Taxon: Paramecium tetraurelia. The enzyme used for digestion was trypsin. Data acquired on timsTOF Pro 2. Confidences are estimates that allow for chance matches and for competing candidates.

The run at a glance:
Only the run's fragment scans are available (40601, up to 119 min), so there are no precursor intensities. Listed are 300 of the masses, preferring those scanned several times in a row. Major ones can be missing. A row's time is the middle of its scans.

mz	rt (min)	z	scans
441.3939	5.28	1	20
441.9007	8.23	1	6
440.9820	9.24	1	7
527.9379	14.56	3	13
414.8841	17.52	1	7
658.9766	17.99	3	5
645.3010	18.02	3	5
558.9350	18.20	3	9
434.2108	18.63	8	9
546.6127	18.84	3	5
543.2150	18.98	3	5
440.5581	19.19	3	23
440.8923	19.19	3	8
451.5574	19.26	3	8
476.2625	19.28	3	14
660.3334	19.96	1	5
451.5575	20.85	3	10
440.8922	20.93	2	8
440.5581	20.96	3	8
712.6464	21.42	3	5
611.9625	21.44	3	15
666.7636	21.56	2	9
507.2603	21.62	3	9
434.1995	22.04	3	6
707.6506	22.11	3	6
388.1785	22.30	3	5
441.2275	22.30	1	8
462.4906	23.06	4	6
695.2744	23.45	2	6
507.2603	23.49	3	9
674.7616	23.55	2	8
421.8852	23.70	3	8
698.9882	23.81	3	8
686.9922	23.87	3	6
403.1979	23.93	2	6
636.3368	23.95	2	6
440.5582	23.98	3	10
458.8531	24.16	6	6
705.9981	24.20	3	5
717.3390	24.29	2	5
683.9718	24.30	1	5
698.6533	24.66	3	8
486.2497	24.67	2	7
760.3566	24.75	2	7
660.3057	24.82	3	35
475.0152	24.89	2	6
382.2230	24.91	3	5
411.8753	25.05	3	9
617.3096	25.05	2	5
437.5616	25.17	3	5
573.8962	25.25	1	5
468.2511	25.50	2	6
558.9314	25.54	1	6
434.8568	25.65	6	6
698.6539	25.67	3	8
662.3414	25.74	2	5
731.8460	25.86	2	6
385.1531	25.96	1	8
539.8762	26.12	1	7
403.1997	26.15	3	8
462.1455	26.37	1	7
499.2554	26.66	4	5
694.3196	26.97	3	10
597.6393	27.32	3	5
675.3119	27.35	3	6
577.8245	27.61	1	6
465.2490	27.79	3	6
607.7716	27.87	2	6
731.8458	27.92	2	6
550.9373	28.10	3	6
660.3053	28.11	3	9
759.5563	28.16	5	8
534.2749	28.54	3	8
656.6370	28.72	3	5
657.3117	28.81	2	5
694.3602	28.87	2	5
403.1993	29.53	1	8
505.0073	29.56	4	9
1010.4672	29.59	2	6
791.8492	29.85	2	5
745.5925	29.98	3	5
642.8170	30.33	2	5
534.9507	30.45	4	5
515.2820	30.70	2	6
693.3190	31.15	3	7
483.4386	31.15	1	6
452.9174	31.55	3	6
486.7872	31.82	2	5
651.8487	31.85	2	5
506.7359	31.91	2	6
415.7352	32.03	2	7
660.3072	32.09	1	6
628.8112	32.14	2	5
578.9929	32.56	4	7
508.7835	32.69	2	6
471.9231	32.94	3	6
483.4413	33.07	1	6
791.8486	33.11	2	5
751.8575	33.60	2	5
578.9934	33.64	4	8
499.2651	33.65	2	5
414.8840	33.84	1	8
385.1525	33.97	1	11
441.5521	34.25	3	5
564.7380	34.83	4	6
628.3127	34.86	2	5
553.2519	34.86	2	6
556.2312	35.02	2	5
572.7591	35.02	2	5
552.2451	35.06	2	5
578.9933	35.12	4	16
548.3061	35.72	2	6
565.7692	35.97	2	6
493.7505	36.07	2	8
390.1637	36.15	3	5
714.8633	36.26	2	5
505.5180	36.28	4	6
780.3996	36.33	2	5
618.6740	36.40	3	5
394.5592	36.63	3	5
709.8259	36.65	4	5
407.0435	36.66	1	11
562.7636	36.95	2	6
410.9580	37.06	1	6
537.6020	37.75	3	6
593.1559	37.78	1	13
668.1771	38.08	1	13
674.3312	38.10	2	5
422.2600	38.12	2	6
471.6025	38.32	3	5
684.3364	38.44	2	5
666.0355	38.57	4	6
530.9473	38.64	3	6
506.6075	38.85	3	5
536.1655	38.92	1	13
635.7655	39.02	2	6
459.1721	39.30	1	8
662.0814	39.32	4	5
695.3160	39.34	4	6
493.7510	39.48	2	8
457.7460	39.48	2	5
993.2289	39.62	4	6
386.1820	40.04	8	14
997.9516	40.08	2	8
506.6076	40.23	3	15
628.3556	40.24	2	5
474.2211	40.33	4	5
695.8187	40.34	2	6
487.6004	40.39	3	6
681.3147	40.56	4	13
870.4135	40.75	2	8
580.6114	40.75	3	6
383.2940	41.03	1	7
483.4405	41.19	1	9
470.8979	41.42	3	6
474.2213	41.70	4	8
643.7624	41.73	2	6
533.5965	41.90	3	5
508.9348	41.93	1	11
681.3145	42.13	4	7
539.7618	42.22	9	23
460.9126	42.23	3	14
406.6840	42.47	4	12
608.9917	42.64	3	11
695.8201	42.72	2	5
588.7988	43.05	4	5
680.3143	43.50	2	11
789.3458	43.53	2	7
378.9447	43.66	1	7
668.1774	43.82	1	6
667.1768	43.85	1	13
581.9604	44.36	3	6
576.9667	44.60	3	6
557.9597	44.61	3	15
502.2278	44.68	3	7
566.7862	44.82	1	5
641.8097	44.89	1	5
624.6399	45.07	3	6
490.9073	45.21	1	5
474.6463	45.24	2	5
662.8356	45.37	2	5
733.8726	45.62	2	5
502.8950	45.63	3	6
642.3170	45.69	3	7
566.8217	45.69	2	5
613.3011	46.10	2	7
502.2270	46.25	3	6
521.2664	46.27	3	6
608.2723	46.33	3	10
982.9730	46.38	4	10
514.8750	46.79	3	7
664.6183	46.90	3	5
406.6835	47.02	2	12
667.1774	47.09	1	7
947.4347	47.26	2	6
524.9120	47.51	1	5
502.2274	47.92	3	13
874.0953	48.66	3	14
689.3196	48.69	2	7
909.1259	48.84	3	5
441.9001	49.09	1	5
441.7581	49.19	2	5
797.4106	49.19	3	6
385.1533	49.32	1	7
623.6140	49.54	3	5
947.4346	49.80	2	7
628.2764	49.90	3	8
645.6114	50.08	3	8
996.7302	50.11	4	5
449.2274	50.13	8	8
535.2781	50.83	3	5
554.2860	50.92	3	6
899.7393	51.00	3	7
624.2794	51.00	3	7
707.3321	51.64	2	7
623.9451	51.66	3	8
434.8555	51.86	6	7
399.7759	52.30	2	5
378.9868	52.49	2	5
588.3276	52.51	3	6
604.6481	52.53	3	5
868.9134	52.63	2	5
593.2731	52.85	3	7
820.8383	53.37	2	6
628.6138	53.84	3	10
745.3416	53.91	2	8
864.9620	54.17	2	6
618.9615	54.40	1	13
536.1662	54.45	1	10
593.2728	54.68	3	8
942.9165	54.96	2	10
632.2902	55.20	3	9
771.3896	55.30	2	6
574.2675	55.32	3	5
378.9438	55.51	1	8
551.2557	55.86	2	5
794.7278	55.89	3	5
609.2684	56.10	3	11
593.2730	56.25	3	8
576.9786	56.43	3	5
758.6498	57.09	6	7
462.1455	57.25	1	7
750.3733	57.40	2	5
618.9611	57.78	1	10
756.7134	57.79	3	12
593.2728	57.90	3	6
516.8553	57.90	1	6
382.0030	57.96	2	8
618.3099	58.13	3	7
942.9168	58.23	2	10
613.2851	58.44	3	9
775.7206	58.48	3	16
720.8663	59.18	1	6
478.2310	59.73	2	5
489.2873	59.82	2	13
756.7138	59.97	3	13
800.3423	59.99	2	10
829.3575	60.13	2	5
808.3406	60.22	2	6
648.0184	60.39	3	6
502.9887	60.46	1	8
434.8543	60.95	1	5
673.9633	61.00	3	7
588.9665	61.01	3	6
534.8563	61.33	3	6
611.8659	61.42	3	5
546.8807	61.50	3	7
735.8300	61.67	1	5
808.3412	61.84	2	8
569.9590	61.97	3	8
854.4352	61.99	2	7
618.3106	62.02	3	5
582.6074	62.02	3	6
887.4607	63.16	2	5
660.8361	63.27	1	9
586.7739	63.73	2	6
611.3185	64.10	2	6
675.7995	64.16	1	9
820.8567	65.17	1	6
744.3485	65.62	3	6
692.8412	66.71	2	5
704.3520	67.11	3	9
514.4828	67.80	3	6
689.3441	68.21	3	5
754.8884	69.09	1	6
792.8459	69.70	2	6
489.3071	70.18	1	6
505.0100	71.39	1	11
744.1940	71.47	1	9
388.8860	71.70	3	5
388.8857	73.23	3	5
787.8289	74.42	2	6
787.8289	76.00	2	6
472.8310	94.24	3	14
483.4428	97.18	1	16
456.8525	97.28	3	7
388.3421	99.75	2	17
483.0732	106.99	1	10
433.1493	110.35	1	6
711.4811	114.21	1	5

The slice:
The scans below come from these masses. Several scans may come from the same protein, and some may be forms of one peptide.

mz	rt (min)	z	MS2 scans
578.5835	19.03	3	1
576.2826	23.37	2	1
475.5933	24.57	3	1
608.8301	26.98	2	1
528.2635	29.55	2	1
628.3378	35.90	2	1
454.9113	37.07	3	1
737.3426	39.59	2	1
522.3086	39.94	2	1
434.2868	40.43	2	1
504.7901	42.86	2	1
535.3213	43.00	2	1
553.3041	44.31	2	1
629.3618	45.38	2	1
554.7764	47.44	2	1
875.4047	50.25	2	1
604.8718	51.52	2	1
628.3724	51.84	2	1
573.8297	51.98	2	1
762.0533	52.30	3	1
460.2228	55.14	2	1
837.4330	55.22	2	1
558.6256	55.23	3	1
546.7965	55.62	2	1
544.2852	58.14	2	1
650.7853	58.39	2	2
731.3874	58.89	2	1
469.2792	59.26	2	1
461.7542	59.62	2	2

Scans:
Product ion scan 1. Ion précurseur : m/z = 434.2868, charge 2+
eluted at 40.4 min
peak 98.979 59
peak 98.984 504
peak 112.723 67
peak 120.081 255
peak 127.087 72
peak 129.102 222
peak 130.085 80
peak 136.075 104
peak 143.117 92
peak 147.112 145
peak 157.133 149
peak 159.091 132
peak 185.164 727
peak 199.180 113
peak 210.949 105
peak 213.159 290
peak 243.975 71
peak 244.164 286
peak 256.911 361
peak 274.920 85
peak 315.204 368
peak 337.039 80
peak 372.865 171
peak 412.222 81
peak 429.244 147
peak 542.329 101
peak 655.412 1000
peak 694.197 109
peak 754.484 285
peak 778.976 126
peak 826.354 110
Peak annotations:
* 147.112 = y1
* 315.204 = y3
* 429.244 = y4
* 542.329 = y5
* 655.412 = y6
* 754.484 = y7
* 213.159 = b2
* 129.102 = y1-H2O
* 130.085 = y1-NH3
* 412.222 = y4-NH3
* 185.164 = a2
Leading candidate: IVLLNPAK
Est. probability: 0.99
Alternatives: -
Source protein: a variant or close relative of Uncharacterized protein (GSPATT00029375001, A0BJN0)

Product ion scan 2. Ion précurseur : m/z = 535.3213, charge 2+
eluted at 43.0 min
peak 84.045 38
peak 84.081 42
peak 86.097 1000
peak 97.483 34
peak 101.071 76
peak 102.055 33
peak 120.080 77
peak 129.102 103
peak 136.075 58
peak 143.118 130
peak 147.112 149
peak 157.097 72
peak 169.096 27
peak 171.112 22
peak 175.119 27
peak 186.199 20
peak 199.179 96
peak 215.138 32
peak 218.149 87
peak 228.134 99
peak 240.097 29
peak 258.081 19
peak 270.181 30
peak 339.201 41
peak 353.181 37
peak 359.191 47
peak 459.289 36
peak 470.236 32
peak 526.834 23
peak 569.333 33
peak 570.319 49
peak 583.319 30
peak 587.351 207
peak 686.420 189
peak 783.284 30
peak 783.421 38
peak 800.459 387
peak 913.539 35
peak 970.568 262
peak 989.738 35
Peak annotations:
* 147.112 = y1
* 218.149 = y2
* 459.289 = y4
* 587.351 = y5
* 686.420 = y6
* 800.459 = y7
* 913.539 = y8
* 970.568 = y9
* 157.097 = b2
* 270.181 = b3
* 570.319 = y5-NH3
* 129.102 = a2
* 143.118 = int. GI-CO
* 171.112 = int. GI
* 228.134 = int. IN
* 470.236 = int. NVQQ
* 84.045 = immonium Q-NH3
* 84.081 = immonium K-NH3
* 86.097 = immonium L/I
* 101.071 = immonium Q
Leading candidate: VGINVQQLAK
Est. probability: 0.99
Alternatives: -
Source protein: Uncharacterized protein (GSPATT00005850001, A0BZN1)

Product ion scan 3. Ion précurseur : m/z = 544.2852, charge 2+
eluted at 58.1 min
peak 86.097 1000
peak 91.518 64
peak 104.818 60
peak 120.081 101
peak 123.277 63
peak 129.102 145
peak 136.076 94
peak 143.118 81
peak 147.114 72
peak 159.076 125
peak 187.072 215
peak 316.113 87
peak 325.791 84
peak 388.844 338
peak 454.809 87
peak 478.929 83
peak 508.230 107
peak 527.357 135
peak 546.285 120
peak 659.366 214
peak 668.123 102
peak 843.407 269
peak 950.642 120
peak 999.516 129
Peak annotations:
* 546.285 = y4
* 659.366 = y5
* 187.072 = b2
* 316.113 = b3
* 159.076 = a2
* 86.097 = immonium L/I
Leading candidate: DAELLEEIR
Est. probability: 0.98
Alternatives: -
Source protein: Uncharacterized protein (GSPATT00005850001, A0BZN1)

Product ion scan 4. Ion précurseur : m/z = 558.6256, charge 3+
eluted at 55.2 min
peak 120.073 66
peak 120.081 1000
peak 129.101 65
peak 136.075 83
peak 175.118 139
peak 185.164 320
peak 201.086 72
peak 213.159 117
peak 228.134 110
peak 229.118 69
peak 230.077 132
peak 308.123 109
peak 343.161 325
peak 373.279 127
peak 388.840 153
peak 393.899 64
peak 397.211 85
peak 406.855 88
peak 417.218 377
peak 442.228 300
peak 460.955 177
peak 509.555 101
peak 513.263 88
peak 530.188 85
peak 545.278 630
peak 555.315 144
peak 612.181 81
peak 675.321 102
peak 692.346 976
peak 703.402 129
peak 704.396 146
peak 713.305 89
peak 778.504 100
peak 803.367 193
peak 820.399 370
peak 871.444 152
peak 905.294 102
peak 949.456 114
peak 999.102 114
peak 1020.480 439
Peak annotations:
* 175.118 = y1
* 417.218 = y3
* 545.278 = y4
* 692.346 = y5
* 820.399 = y6
* 949.456 = y7
* 1020.480 = y8
* 213.159 = b2
* 442.228 = b4
* 555.315 = b5
* 675.321 = y5-NH3
* 803.367 = y6-NH3
* 185.164 = a2
* 201.086 = int. AE
* 228.134 = int. NL
* 229.118 = int. ID
* 230.077 = int. DN
* 343.161 = int. IDN
* 120.081 = immonium F
Leading candidate: VIDNLVAEQFQNQR
Est. probability: 0.99
Alternatives: -
Source protein: 40S ribosomal protein S8 (GSPATT00009374001, A0CQF9)

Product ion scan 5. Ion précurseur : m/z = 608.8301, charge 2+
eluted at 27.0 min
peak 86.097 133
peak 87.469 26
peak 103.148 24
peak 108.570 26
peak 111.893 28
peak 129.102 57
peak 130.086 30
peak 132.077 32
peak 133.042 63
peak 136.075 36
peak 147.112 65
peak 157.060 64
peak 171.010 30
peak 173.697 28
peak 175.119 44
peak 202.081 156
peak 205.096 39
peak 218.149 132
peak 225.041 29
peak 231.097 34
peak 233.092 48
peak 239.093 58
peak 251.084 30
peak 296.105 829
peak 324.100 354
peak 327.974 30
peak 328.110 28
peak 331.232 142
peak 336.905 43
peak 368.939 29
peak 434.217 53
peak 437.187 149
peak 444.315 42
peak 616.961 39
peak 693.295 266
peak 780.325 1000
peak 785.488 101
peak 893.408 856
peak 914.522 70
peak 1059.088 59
Peak annotations:
* 147.112 = y1
* 218.149 = y2
* 331.232 = y3
* 444.315 = y4
* 785.488 = y7
* 914.522 = y8
* 202.081 = b2
* 129.102 = y1-H2O
* 130.086 = y1-NH3
* 86.097 = immonium L/I
Leading candidate: SNTEQNVILAK
Est. probability: 0.99
Alternatives: -
Source protein: YTH domain-containing protein (GSPATT00004230001, A0BC69)
Probable second peptide in the scan: C(cam)YLSGSDC(cam)VR (2+), giving y1 175.119, b2 324.100, y3 434.217, y6 693.295, y7 780.325, y8 893.408

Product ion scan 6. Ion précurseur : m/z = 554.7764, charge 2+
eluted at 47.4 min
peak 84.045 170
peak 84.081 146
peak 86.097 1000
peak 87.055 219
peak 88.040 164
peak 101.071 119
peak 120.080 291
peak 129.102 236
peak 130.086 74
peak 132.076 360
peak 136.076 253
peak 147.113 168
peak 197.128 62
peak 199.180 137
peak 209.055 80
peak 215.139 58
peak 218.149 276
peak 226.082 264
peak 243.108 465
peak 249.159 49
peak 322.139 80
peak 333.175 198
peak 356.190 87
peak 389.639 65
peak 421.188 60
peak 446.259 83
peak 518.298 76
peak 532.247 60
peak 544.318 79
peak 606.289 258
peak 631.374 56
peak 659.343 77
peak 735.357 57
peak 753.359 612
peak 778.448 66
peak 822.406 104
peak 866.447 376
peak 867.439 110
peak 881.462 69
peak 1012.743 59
Peak annotations:
* 147.113 = y1
* 218.149 = y2
* 333.175 = y3
* 446.259 = y4
* 606.289 = y5
* 753.359 = y6
* 866.447 = y7
* 243.108 = b2
* 356.190 = b3
* 129.102 = y1-H2O
* 130.086 = y1-NH3
* 226.082 = b2-NH3
* 87.055 = a1
* 421.188 = int. LFC(cam)
* 84.045 = immonium Q-NH3
* 84.081 = immonium K-NH3
* 86.097 = immonium L/I
* 88.040 = immonium D
* 101.071 = immonium Q
* 120.080 = immonium F
Leading candidate: NQLFC(cam)IDAK
Est. probability: 0.99
Alternatives: -
Source protein: Succinate--CoA ligase [ADP-forming] subunit beta, mitochondrial (GSPATT00027937001, A0BED7)

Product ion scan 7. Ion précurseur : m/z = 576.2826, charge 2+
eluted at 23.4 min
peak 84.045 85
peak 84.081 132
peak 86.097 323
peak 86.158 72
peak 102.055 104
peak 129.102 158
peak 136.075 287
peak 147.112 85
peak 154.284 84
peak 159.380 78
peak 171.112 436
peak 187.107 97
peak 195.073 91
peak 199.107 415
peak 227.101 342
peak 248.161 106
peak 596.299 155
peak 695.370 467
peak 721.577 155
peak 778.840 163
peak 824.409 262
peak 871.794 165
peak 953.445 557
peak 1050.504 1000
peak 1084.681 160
Peak annotations:
* 147.112 = y1
* 248.161 = y2
* 596.299 = y5
* 695.370 = y6
* 824.409 = y7
* 953.445 = y8
* 1050.504 = y9
* 199.107 = b2
* 129.102 = y1-H2O
* 171.112 = a2
* 227.101 = int. PE
* 84.045 = immonium E-H2O
* 84.081 = immonium K-NH3
* 102.055 = immonium E
* 136.075 = immonium Y
Leading candidate: TPEEVANYTK
Est. probability: 0.99
Alternatives: -
Source protein: Succinate--CoA ligase [ADP-forming] subunit beta, mitochondrial (GSPATT00027937001, A0BED7)

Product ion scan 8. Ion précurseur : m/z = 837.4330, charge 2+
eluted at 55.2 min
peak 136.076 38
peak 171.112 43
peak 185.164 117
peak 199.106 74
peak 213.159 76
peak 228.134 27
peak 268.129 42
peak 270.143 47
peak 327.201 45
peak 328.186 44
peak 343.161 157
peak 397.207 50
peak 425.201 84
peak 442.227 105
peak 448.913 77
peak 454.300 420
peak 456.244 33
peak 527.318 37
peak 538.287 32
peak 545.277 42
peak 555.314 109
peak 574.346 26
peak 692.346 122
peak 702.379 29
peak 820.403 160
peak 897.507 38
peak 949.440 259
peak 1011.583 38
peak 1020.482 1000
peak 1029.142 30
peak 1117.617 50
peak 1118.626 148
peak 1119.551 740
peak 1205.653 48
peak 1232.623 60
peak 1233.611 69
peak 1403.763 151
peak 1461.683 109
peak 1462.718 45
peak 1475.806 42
The same neutral mass as scan 4, in a different charge state and at about the same time. Shared peaks include scan 4's b2, b4, b5, y4, y5, y6, y7 and y8.
Peak annotations:
* 545.277 = y4
* 692.346 = y5
* 820.403 = y6
* 949.440 = y7
* 1020.482 = y8
* 1119.551 = y9
* 1232.623 = y10
* 213.159 = b2
* 328.186 = b3
* 442.227 = b4
* 555.314 = b5
* 425.201 = b4-NH3
* 538.287 = b5-NH3
* 185.164 = a2
* 527.318 = a5
* 171.112 = int. VA
* 228.134 = int. NL
* 327.201 = int. NLV
* 343.161 = int. IDN
* 456.244 = int. IDNL
Leading candidate: VIDNLVAEQFQNQR
Est. probability: 0.99
Alternatives: -
Source protein: 40S ribosomal protein S8 (GSPATT00009374001, A0CQF9)

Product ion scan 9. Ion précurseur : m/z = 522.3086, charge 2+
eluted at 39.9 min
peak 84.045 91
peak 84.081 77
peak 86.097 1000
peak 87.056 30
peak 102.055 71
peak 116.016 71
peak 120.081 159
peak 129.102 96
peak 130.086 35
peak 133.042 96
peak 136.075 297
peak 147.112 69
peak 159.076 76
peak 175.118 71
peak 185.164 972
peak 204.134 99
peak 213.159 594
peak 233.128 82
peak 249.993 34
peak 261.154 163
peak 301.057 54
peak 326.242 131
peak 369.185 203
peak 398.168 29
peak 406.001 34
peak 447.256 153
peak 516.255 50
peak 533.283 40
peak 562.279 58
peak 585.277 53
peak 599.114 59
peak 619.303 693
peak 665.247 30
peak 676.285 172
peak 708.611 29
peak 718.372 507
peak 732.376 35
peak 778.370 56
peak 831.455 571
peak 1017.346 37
Peak annotations:
* 147.112 = y1
* 204.134 = y2
* 447.256 = y5
* 562.279 = y6
* 619.303 = y7
* 718.372 = y8
* 831.455 = y9
* 213.159 = b2
* 326.242 = b3
* 129.102 = y1-H2O
* 130.086 = y1-NH3
* 185.164 = a2
* 84.081 = immonium K-NH3
* 86.097 = immonium L/I
Leading candidate: LVIVGDGSVGK
Est. probability: 0.85
Alternatives: something unlisted (0.15)
Source protein: Uncharacterized protein (GSPATT00016748001, A0DH45)

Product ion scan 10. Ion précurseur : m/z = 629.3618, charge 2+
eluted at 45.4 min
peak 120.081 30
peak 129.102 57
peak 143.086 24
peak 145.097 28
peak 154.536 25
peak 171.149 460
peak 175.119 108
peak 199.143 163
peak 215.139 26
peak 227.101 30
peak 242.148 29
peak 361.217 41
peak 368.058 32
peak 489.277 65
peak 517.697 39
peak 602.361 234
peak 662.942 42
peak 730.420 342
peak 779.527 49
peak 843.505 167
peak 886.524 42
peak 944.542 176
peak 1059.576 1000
Peak annotations:
* 175.119 = y1
* 361.217 = y3
* 489.277 = y4
* 602.361 = y5
* 730.420 = y6
* 843.505 = y7
* 944.542 = y8
* 1059.576 = y9
* 199.143 = b2
* 171.149 = a2
* 215.139 = int. TL
* 242.148 = int. LQ
Leading candidate: VVDTLQLQSVR
Est. probability: 0.99
Alternatives: -
Source protein: Succinate--CoA ligase [ADP-forming] subunit beta, mitochondrial (GSPATT00027937001, A0BED7)

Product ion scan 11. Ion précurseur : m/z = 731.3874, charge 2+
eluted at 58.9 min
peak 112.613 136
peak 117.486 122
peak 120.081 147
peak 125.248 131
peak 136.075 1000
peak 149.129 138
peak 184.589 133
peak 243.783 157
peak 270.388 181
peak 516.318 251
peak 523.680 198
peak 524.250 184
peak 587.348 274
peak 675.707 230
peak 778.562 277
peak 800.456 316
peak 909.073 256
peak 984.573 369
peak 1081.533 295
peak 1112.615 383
Peak annotations:
* 516.318 = y5
* 587.348 = y6
* 800.456 = y8
* 984.573 = y10
* 136.075 = immonium Y
Leading candidate: DAYQALNVAGQAIK
Est. probability: 0.90
Alternatives: -
Source protein: Alanine dehydrogenase/pyridine nucleotide transhydrogenase N-terminal domain-containing protein (GSPATT00022271001, A0E1D5)

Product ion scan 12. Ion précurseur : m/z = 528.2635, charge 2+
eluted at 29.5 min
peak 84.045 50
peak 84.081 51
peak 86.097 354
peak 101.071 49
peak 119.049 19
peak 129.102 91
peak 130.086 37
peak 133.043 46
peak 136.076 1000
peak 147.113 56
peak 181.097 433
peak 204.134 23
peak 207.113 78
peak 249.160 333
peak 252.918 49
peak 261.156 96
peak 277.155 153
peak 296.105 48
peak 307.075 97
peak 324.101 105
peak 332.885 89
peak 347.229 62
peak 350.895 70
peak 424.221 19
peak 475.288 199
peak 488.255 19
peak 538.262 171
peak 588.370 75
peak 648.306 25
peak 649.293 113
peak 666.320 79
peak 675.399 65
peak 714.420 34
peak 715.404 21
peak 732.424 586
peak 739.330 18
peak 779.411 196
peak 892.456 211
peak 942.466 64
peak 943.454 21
Peak annotations:
* 147.113 = y1
* 347.229 = y3
* 475.288 = y5
* 588.370 = y6
* 675.399 = y7
* 732.424 = y8
* 892.456 = y9
* 324.101 = b2
* 129.102 = y1-H2O
* 130.086 = y1-NH3
* 714.420 = y8-H2O
* 715.404 = y8-NH3
* 296.105 = a2
* 84.081 = immonium K-NH3
* 86.097 = immonium L/I
* 133.043 = immonium C(cam)
* 136.076 = immonium Y
Leading candidate: YC(cam)GSIGASLK
Est. probability: 0.99
Alternatives: -
Source protein: PHD-type domain-containing protein (GSPATT00001648001, A0D6E0)

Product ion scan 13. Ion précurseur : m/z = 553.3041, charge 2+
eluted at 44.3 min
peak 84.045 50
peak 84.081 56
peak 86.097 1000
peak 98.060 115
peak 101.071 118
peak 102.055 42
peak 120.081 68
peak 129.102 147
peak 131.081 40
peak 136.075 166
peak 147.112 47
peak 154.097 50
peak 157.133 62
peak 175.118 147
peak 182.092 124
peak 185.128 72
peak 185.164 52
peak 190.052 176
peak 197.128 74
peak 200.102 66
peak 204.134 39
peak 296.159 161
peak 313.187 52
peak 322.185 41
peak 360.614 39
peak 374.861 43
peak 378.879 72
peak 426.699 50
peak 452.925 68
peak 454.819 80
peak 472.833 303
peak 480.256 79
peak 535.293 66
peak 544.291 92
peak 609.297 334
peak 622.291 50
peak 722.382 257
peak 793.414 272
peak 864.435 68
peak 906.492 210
Peak annotations:
* 175.118 = y1
* 480.256 = y4
* 609.297 = y5
* 722.382 = y6
* 793.414 = y7
* 906.492 = y8
* 200.102 = b2
* 313.187 = b3
* 182.092 = b2-H2O
* 296.159 = b3-NH3
* 101.071 = a1
* 544.291 = precursor-H2O++
* 157.133 = int. AL-CO
* 185.128 = int. AL
* 84.045 = immonium E-H2O
* 86.097 = immonium L/I
* 102.055 = immonium E
* 136.075 = immonium Y
Leading candidate: QALAIEAYAR
Est. probability: 0.99
Alternatives: -
Source protein: CCT-beta (GSPATT00005131001, A0BPB5)

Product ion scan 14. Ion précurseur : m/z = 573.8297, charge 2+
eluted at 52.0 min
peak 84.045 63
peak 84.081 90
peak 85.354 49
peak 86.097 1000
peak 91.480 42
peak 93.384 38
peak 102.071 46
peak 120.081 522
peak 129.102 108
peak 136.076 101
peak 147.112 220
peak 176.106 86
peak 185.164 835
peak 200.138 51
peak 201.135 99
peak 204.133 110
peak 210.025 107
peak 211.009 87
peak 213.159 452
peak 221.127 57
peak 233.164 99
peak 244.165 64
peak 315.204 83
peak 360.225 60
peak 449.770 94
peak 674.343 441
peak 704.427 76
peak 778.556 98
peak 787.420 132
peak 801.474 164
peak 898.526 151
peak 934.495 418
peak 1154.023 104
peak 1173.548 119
Peak annotations:
* 147.112 = y1
* 204.133 = y2
* 674.343 = y7
* 787.420 = y8
* 934.495 = y9
* 213.159 = b2
* 360.225 = b3
* 129.102 = y1-H2O
* 185.164 = a2
* 84.045 = immonium Q-NH3
* 84.081 = immonium K-NH3
* 86.097 = immonium L/I
* 120.081 = immonium F
Leading candidate: IVFLGDQAVGK
Est. probability: 0.99
Alternatives: -
Source protein: Rab_C69 protein (rab_C69, Q3SDR7)

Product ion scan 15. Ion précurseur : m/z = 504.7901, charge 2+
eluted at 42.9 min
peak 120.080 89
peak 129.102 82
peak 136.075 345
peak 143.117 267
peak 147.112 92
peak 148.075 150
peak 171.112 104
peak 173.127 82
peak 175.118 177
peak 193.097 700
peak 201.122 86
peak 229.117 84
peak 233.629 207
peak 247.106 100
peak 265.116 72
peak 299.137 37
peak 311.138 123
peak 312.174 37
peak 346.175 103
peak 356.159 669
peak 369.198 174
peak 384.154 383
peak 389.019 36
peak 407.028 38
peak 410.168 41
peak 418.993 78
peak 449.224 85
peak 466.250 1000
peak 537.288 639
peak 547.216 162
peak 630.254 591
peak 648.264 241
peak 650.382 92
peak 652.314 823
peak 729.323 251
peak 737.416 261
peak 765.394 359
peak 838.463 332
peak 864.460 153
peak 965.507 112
Peak annotations:
* 147.112 = y1
* 650.382 = y5
* 737.416 = y6
* 838.463 = y7
* 171.112 = b2
* 129.102 = y1-H2O
* 143.117 = a2
* 136.075 = immonium Y
Leading candidate: GLTSINYIK
Est. probability: 0.98
Alternatives: -
Source protein: Uncharacterized protein (GSPATT00005850001, A0BZN1)

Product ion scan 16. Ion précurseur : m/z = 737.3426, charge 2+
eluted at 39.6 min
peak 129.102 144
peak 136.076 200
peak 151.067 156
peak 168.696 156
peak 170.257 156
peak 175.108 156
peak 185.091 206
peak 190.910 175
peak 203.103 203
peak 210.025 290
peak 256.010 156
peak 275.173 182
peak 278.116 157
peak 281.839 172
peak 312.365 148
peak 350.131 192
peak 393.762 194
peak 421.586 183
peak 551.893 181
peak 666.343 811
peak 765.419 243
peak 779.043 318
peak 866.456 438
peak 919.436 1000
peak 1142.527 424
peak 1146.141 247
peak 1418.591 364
Peak annotations:
* 275.173 = y3
* 666.343 = y6
* 765.419 = y7
* 866.456 = y8
* 1142.527 = y10
* 203.103 = b2
* 129.102 = y1-H2O
* 185.091 = b2-H2O
* 175.108 = a2
* 136.076 = immonium Y
Leading candidate: TTEM(ox)ETVYDLGAK
Est. probability: 0.99
Alternatives: -
Source protein: RuvB-like helicase (GSPATT00018773001, A0DNG0)

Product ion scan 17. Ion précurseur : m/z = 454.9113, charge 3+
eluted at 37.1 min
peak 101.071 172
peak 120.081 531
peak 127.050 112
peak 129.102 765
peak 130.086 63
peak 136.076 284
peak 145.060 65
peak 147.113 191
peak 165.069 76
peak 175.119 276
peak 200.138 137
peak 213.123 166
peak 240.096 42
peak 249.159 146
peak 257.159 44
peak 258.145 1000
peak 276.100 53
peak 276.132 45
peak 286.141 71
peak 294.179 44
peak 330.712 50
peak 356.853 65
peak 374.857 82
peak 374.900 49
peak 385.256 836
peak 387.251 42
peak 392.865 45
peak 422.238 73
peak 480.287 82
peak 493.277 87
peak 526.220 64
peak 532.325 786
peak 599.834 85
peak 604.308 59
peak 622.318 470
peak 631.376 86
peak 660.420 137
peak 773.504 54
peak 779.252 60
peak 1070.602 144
Peak annotations:
* 175.119 = y1
* 385.256 = y3
* 532.325 = y4
* 660.420 = y5
* 330.712 = y5++
* 773.504 = y6
* 387.251 = y6++
* 480.287 = y8++
* 276.100 = b2
* 1070.602 = y9-NH3
* 599.834 = y10-NH3++
* 101.071 = immonium Q
* 120.081 = immonium F
Leading candidate: M(ox)QQGELKFPIR
Est. probability: 0.99
Alternatives: -
Source protein: PHD-type domain-containing protein (GSPATT00001648001, A0D6E0)

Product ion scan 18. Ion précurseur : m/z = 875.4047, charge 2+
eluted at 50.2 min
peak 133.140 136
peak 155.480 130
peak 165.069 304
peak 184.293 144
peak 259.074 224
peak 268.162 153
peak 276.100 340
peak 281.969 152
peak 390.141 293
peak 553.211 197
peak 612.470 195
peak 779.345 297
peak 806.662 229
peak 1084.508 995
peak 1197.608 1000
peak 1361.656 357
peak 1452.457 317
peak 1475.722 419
Peak annotations:
* 1084.508 = y9
* 1197.608 = y10
* 276.100 = b2
* 390.141 = b3
* 553.211 = b4
* 259.074 = b2-NH3
Leading candidate: M(ox)QNYLEETSQSIYK
Est. probability: 0.90
Alternatives: -
Source protein: PHD-type domain-containing protein (GSPATT00001648001, A0D6E0)

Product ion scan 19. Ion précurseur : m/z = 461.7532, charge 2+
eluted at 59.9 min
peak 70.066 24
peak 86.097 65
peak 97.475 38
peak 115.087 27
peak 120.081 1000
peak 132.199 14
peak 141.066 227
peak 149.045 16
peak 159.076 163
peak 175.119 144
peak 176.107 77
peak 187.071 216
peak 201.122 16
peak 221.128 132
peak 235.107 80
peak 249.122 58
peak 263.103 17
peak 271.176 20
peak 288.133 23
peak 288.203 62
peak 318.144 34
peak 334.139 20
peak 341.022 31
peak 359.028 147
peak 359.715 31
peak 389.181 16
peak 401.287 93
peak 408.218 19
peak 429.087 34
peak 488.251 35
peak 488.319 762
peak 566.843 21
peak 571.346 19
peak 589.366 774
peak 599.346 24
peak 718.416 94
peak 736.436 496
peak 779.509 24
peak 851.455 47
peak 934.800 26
Peak annotations:
* 175.119 = y1
* 288.203 = y2
* 401.287 = y3
* 488.319 = y4
* 589.366 = y5
* 736.436 = y6
* 851.455 = y7
* 187.071 = b2
* 334.139 = b3
* 271.176 = y2-NH3
* 359.715 = y6-H2O++
* 159.076 = a2
* 201.122 = int. SL
* 221.128 = int. FT-CO
* 235.107 = int. DF-CO
* 249.122 = int. FT
* 263.103 = int. DF
* 86.097 = immonium L/I
* 120.081 = immonium F
Leading candidate: ADFTSLLR
Est. probability: 0.99
Alternatives: -
Source protein: PHD-type domain-containing protein (GSPATT00001648001, A0D6E0)

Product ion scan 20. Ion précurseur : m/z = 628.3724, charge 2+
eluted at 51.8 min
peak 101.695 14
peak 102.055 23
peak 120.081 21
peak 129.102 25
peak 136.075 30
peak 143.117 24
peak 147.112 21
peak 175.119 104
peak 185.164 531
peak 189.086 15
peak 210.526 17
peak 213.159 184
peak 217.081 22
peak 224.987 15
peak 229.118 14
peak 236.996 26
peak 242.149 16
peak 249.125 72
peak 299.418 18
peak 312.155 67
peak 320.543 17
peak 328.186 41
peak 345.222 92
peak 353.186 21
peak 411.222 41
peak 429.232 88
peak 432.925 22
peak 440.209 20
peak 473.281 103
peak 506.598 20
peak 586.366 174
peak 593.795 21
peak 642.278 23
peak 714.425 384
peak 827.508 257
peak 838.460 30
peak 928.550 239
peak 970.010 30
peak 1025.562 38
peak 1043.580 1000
Peak annotations:
* 175.119 = y1
* 345.222 = y3
* 473.281 = y4
* 586.366 = y5
* 714.425 = y6
* 827.508 = y7
* 928.550 = y8
* 1043.580 = y9
* 213.159 = b2
* 328.186 = b3
* 429.232 = b4
* 1025.562 = y9-H2O
* 411.222 = b4-H2O
* 185.164 = a2
* 189.086 = int. DT-CO
* 217.081 = int. DT
* 229.118 = int. ID
* 242.149 = int. LQ
Leading candidate: VIDTLQLQAVR
Est. probability: 0.99
Alternatives: -
Source protein: a variant or close relative of Succinate--CoA ligase [ADP-forming] subunit beta, mitochondrial (GSPATT00027937001, A0BED7)

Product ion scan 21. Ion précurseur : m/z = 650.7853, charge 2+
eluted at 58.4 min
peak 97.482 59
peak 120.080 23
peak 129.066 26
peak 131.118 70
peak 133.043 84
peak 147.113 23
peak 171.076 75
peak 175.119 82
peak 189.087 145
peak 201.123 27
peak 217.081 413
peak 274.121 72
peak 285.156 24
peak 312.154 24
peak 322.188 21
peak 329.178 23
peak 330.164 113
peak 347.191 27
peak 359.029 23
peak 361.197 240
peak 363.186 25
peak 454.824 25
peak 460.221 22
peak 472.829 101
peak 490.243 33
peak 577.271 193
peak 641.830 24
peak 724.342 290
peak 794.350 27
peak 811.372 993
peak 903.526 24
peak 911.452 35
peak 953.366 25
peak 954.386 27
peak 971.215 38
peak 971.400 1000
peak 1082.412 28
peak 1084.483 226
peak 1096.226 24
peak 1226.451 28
Peak annotations:
* 175.119 = y1
* 361.197 = y2
* 490.243 = y3
* 577.271 = y4
* 724.342 = y5
* 811.372 = y6
* 971.400 = y7
* 1084.483 = y8
* 217.081 = b2
* 330.164 = b3
* 794.350 = y6-NH3
* 312.154 = b3-H2O
* 189.087 = a2
* 274.121 = int. LC(cam)
* 120.080 = immonium F
* 133.043 = immonium C(cam)
Leading candidate: TDLC(cam)SFSEWR
Est. probability: 0.99
Alternatives: -
Source protein: Large ribosomal subunit protein eL24-related N-terminal domain-containing protein (GSPATT00038066001, A0CFQ8)

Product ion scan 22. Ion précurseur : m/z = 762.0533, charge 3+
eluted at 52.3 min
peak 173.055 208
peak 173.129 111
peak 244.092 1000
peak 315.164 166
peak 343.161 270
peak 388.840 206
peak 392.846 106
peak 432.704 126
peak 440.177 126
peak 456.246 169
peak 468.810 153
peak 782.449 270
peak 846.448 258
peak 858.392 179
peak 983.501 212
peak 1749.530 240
Peak annotations:
* 846.448 = y8
* 983.501 = y9
* 173.055 = b2
* 244.092 = b3
* 343.161 = b4
* 456.246 = b5
* 782.449 = y8-CH4SO
* 315.164 = a4
Leading candidate: DGAVLLSEM(ox)QIQHPTAAM(ox)IAR
Est. probability: 0.90
Alternatives: -
Source protein: T-complex protein 1 subunit zeta (GSPATT00000855001, A0CK26)

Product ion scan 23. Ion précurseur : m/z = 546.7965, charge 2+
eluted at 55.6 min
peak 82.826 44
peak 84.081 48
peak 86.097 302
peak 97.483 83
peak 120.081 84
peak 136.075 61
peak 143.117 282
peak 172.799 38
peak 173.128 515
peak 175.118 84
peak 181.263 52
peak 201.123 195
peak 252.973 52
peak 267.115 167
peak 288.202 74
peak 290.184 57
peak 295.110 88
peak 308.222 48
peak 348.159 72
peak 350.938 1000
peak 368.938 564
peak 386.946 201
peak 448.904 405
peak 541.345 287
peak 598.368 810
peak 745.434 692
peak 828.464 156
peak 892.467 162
Peak annotations:
* 175.118 = y1
* 288.202 = y2
* 541.345 = y5
* 598.368 = y6
* 745.434 = y7
* 892.467 = y8
* 201.123 = b2
* 348.159 = b3
* 173.128 = a2
* 267.115 = int. M(ox)F-CO
* 295.110 = int. M(ox)F
* 86.097 = immonium L/I
* 120.081 = immonium F
Leading candidate: SLM(ox)FGPGVLR
Est. probability: 0.99
Alternatives: -
Source protein: PtDNAH9b protein (PtDNAH9b, A0A383SAY1)

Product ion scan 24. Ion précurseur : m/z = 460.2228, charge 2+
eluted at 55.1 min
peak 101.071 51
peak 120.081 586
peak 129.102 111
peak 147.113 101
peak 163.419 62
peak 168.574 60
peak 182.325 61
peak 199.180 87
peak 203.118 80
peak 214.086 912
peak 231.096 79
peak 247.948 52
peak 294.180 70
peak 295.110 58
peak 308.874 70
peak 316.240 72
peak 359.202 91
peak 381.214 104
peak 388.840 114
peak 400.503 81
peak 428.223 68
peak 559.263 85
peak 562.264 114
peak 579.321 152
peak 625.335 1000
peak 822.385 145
Peak annotations:
* 147.113 = y1
* 294.180 = y2
* 381.214 = y3
* 625.335 = y5
* 295.110 = b2
* 129.102 = y1-H2O
* 562.264 = b5-CH4SO
* 428.223 = precursor-CH4SO++
* 120.081 = immonium F
Leading candidate: FM(ox)PFSFK
Est. probability: 0.95
Alternatives: -
Source protein: PtDNAH9b protein (PtDNAH9b, A0A383SAY1)

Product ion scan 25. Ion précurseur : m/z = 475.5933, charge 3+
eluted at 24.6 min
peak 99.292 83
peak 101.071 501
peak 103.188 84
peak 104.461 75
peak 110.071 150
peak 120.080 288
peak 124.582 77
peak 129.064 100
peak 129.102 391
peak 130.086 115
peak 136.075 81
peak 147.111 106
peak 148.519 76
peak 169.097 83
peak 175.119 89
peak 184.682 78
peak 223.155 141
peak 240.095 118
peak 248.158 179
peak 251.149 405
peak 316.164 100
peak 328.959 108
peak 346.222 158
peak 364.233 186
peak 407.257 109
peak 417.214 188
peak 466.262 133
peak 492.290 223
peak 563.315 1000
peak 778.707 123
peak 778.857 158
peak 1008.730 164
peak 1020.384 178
Peak annotations:
* 147.111 = y1
* 248.158 = y2
* 124.582 = y2++
* 466.262 = y4
* 563.315 = y5
* 251.149 = b2
* 364.233 = b3
* 492.290 = b4
* 129.102 = y1-H2O
* 130.086 = y1-NH3
* 346.222 = b3-H2O
* 223.155 = a2
* 169.097 = int. PA
* 316.164 = int. PAF
* 101.071 = immonium Q
* 110.071 = immonium H
* 120.080 = immonium F
Leading candidate: HIIQQGGQPAFTK
Est. probability: 0.99
Alternatives: -
Source protein: PHD-type domain-containing protein (GSPATT00001648001, A0D6E0)

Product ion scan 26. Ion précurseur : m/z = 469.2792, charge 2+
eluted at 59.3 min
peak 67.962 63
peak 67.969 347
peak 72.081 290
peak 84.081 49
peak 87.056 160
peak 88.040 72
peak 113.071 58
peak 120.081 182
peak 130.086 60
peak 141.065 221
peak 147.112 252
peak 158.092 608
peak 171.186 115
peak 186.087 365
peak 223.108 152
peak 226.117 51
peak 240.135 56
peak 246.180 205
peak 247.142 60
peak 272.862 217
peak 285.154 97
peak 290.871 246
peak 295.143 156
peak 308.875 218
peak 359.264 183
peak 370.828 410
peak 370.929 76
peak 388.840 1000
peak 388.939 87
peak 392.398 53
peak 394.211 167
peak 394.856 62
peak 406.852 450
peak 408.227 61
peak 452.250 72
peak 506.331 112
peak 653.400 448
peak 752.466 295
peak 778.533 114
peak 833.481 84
Peak annotations:
* 147.112 = y1
* 246.180 = y2
* 359.264 = y3
* 506.331 = y4
* 653.400 = y5
* 752.466 = y6
* 186.087 = b2
* 285.154 = b3
* 130.086 = y1-NH3
* 87.056 = a1
* 158.092 = a2
* 247.142 = int. VF
* 295.143 = int. FF
* 394.211 = int. VFF
* 408.227 = int. FFI
* 72.081 = immonium V
* 84.081 = immonium K-NH3
* 120.081 = immonium F
Leading candidate: NAVFFIVK
Est. probability: 0.99
Alternatives: -
Source protein: YTH domain-containing protein (GSPATT00004230001, A0BC69)

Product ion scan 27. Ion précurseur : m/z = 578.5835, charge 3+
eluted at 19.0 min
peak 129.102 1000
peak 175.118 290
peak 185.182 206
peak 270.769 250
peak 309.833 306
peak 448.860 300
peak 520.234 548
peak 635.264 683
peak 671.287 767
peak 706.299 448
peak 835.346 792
Peak annotations:
* 175.118 = y1
* 520.234 = y4
* 635.264 = y5
* 706.299 = y6
* 835.346 = y7
* 671.287 = b6
Leading candidate: HYQAGNLDEADESER
Est. probability: 0.90
Alternatives: -
Source protein: Uncharacterized protein (GSPATT00031881001, A0BSY2)

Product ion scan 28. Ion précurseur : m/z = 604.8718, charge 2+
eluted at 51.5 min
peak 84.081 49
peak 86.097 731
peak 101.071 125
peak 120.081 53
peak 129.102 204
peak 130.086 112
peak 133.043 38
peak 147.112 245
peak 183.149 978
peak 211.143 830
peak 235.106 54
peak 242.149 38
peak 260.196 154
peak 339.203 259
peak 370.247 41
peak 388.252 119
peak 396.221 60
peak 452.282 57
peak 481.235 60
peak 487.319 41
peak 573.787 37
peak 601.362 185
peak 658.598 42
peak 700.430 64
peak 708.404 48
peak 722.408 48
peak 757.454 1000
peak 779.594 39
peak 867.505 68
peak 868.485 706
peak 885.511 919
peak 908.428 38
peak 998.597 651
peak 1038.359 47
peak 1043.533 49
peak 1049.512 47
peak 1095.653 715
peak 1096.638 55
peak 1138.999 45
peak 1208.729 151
Peak annotations:
* 147.112 = y1
* 260.196 = y2
* 388.252 = y3
* 487.319 = y4
* 601.362 = y5
* 700.430 = y6
* 757.454 = y7
* 885.511 = y8
* 998.597 = y9
* 1095.653 = y10
* 211.143 = b2
* 452.282 = b4
* 722.408 = b7
* 129.102 = y1-H2O
* 130.086 = y1-NH3
* 868.485 = y8-NH3
* 183.149 = a2
* 1208.729 = precursor
* 242.149 = int. IQ
* 339.203 = int. PIQ
* 396.221 = int. PIQG
* 84.081 = immonium K-NH3
* 86.097 = immonium L/I
* 101.071 = immonium Q
Leading candidate: IPIQGVNVQLK
Est. probability: 0.99
Alternatives: -
Source protein: YTH domain-containing protein (GSPATT00004230001, A0BC69)

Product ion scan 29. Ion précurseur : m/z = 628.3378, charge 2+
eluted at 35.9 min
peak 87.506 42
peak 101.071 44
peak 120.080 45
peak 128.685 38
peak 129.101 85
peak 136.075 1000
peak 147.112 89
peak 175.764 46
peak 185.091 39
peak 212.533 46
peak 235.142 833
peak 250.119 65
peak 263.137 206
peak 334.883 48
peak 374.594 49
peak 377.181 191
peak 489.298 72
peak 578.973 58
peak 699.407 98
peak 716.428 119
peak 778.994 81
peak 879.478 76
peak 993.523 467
Peak annotations:
* 147.112 = y1
* 489.298 = y4
* 716.428 = y6
* 879.478 = y7
* 993.523 = y8
* 263.137 = b2
* 377.181 = b3
* 129.101 = y1-H2O
* 699.407 = y6-NH3
* 235.142 = a2
* 101.071 = immonium Q
* 136.075 = immonium Y
Leading candidate: YVNYQVQTIK
Est. probability: 0.99
Alternatives: -
Source protein: YTH domain-containing protein (GSPATT00004230001, A0BC69)

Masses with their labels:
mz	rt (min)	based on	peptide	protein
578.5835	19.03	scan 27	HYQAGNLDEADESER	Uncharacterized protein (A0BSY2)
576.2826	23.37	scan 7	TPEEVANYTK	Succinate--CoA ligase [ADP-forming] subunit beta, mitochondrial (A0BED7)
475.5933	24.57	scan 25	HIIQQGGQPAFTK	PHD-type domain-containing protein (A0D6E0)
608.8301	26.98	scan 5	SNTEQNVILAK	YTH domain-containing protein (A0BC69)
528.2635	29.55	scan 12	YC(cam)GSIGASLK	PHD-type domain-containing protein (A0D6E0)
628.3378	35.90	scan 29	YVNYQVQTIK	YTH domain-containing protein (A0BC69)
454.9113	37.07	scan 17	M(ox)QQGELKFPIR	PHD-type domain-containing protein (A0D6E0)
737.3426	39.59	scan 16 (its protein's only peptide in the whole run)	TTEM(ox)ETVYDLGAK	RuvB-like helicase (A0DNG0) (rests on one peptide)
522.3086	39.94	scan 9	LVIVGDGSVGK	Uncharacterized protein (A0DH45)
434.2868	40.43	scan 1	IVLLNPAK	a variant or close relative of Uncharacterized protein (A0BJN0)
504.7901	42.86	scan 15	GLTSINYIK	Uncharacterized protein (A0BZN1)
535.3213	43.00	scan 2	VGINVQQLAK	Uncharacterized protein (A0BZN1)
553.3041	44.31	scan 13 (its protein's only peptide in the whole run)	QALAIEAYAR	CCT-beta (A0BPB5) (rests on one peptide)
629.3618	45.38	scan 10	VVDTLQLQSVR	Succinate--CoA ligase [ADP-forming] subunit beta, mitochondrial (A0BED7)
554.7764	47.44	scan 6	NQLFC(cam)IDAK	Succinate--CoA ligase [ADP-forming] subunit beta, mitochondrial (A0BED7)
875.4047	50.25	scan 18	M(ox)QNYLEETSQSIYK	PHD-type domain-containing protein (A0D6E0)
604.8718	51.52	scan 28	IPIQGVNVQLK	YTH domain-containing protein (A0BC69)
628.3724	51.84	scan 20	VIDTLQLQAVR	a variant or close relative of Succinate--CoA ligase [ADP-forming] subunit beta, mitochondrial (A0BED7)
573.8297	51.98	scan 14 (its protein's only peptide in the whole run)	IVFLGDQAVGK	Rab_C69 protein (Q3SDR7) (rests on one peptide)
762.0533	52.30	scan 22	DGAVLLSEM(ox)QIQHPTAAM(ox)IAR	T-complex protein 1 subunit zeta (A0CK26)
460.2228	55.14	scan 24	FM(ox)PFSFK	PtDNAH9b
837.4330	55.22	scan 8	VIDNLVAEQFQNQR	40S ribosomal protein S8 (A0CQF9)
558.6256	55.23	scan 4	VIDNLVAEQFQNQR	40S ribosomal protein S8 (A0CQF9)
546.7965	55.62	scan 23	SLM(ox)FGPGVLR	PtDNAH9b
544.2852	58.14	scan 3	DAELLEEIR	Uncharacterized protein (A0BZN1)
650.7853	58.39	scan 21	TDLC(cam)SFSEWR	Large ribosomal subunit protein eL24-related N-terminal domain-containing protein (A0CFQ8)
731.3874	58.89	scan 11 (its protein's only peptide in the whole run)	DAYQALNVAGQAIK	Alanine dehydrogenase/pyridine nucleotide transhydrogenase N-terminal domain-containing protein (A0E1D5) (rests on one peptide)
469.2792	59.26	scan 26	NAVFFIVK	YTH domain-containing protein (A0BC69)
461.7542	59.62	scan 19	ADFTSLLR	PHD-type domain-containing protein (A0D6E0)

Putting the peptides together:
- Scans 2, 3 and 15: 3 peptides of Uncharacterized protein (GSPATT00005850001, A0BZN1). These scans cover residues 44-53, 80-88 and 128-136 of its 248 residues.
- Scans 5, 26, 28 and 29: 4 peptides of YTH domain-containing protein (GSPATT00004230001, A0BC69). These scans cover residues 19-29, 143-152 and 168-186 of its 510 residues.
- Scans 6, 7, 10 and 20: 4 peptides of Succinate--CoA ligase [ADP-forming] subunit beta, mitochondrial (GSPATT00027937001, A0BED7) or of its close relatives.
- Scans 12, 17, 18, 19 and 25: 5 peptides of PHD-type domain-containing protein (GSPATT00001648001, A0D6E0). These scans cover residues 90-103, 196-203, 350-360, 440-449 and 507-519 of its 550 residues.
- Scans 23 and 24: 2 peptides of PtDNAH9b protein (PtDNAH9b, A0A383SAY1). These scans cover residues 458-467 and 2571-2577 of its 4183 residues.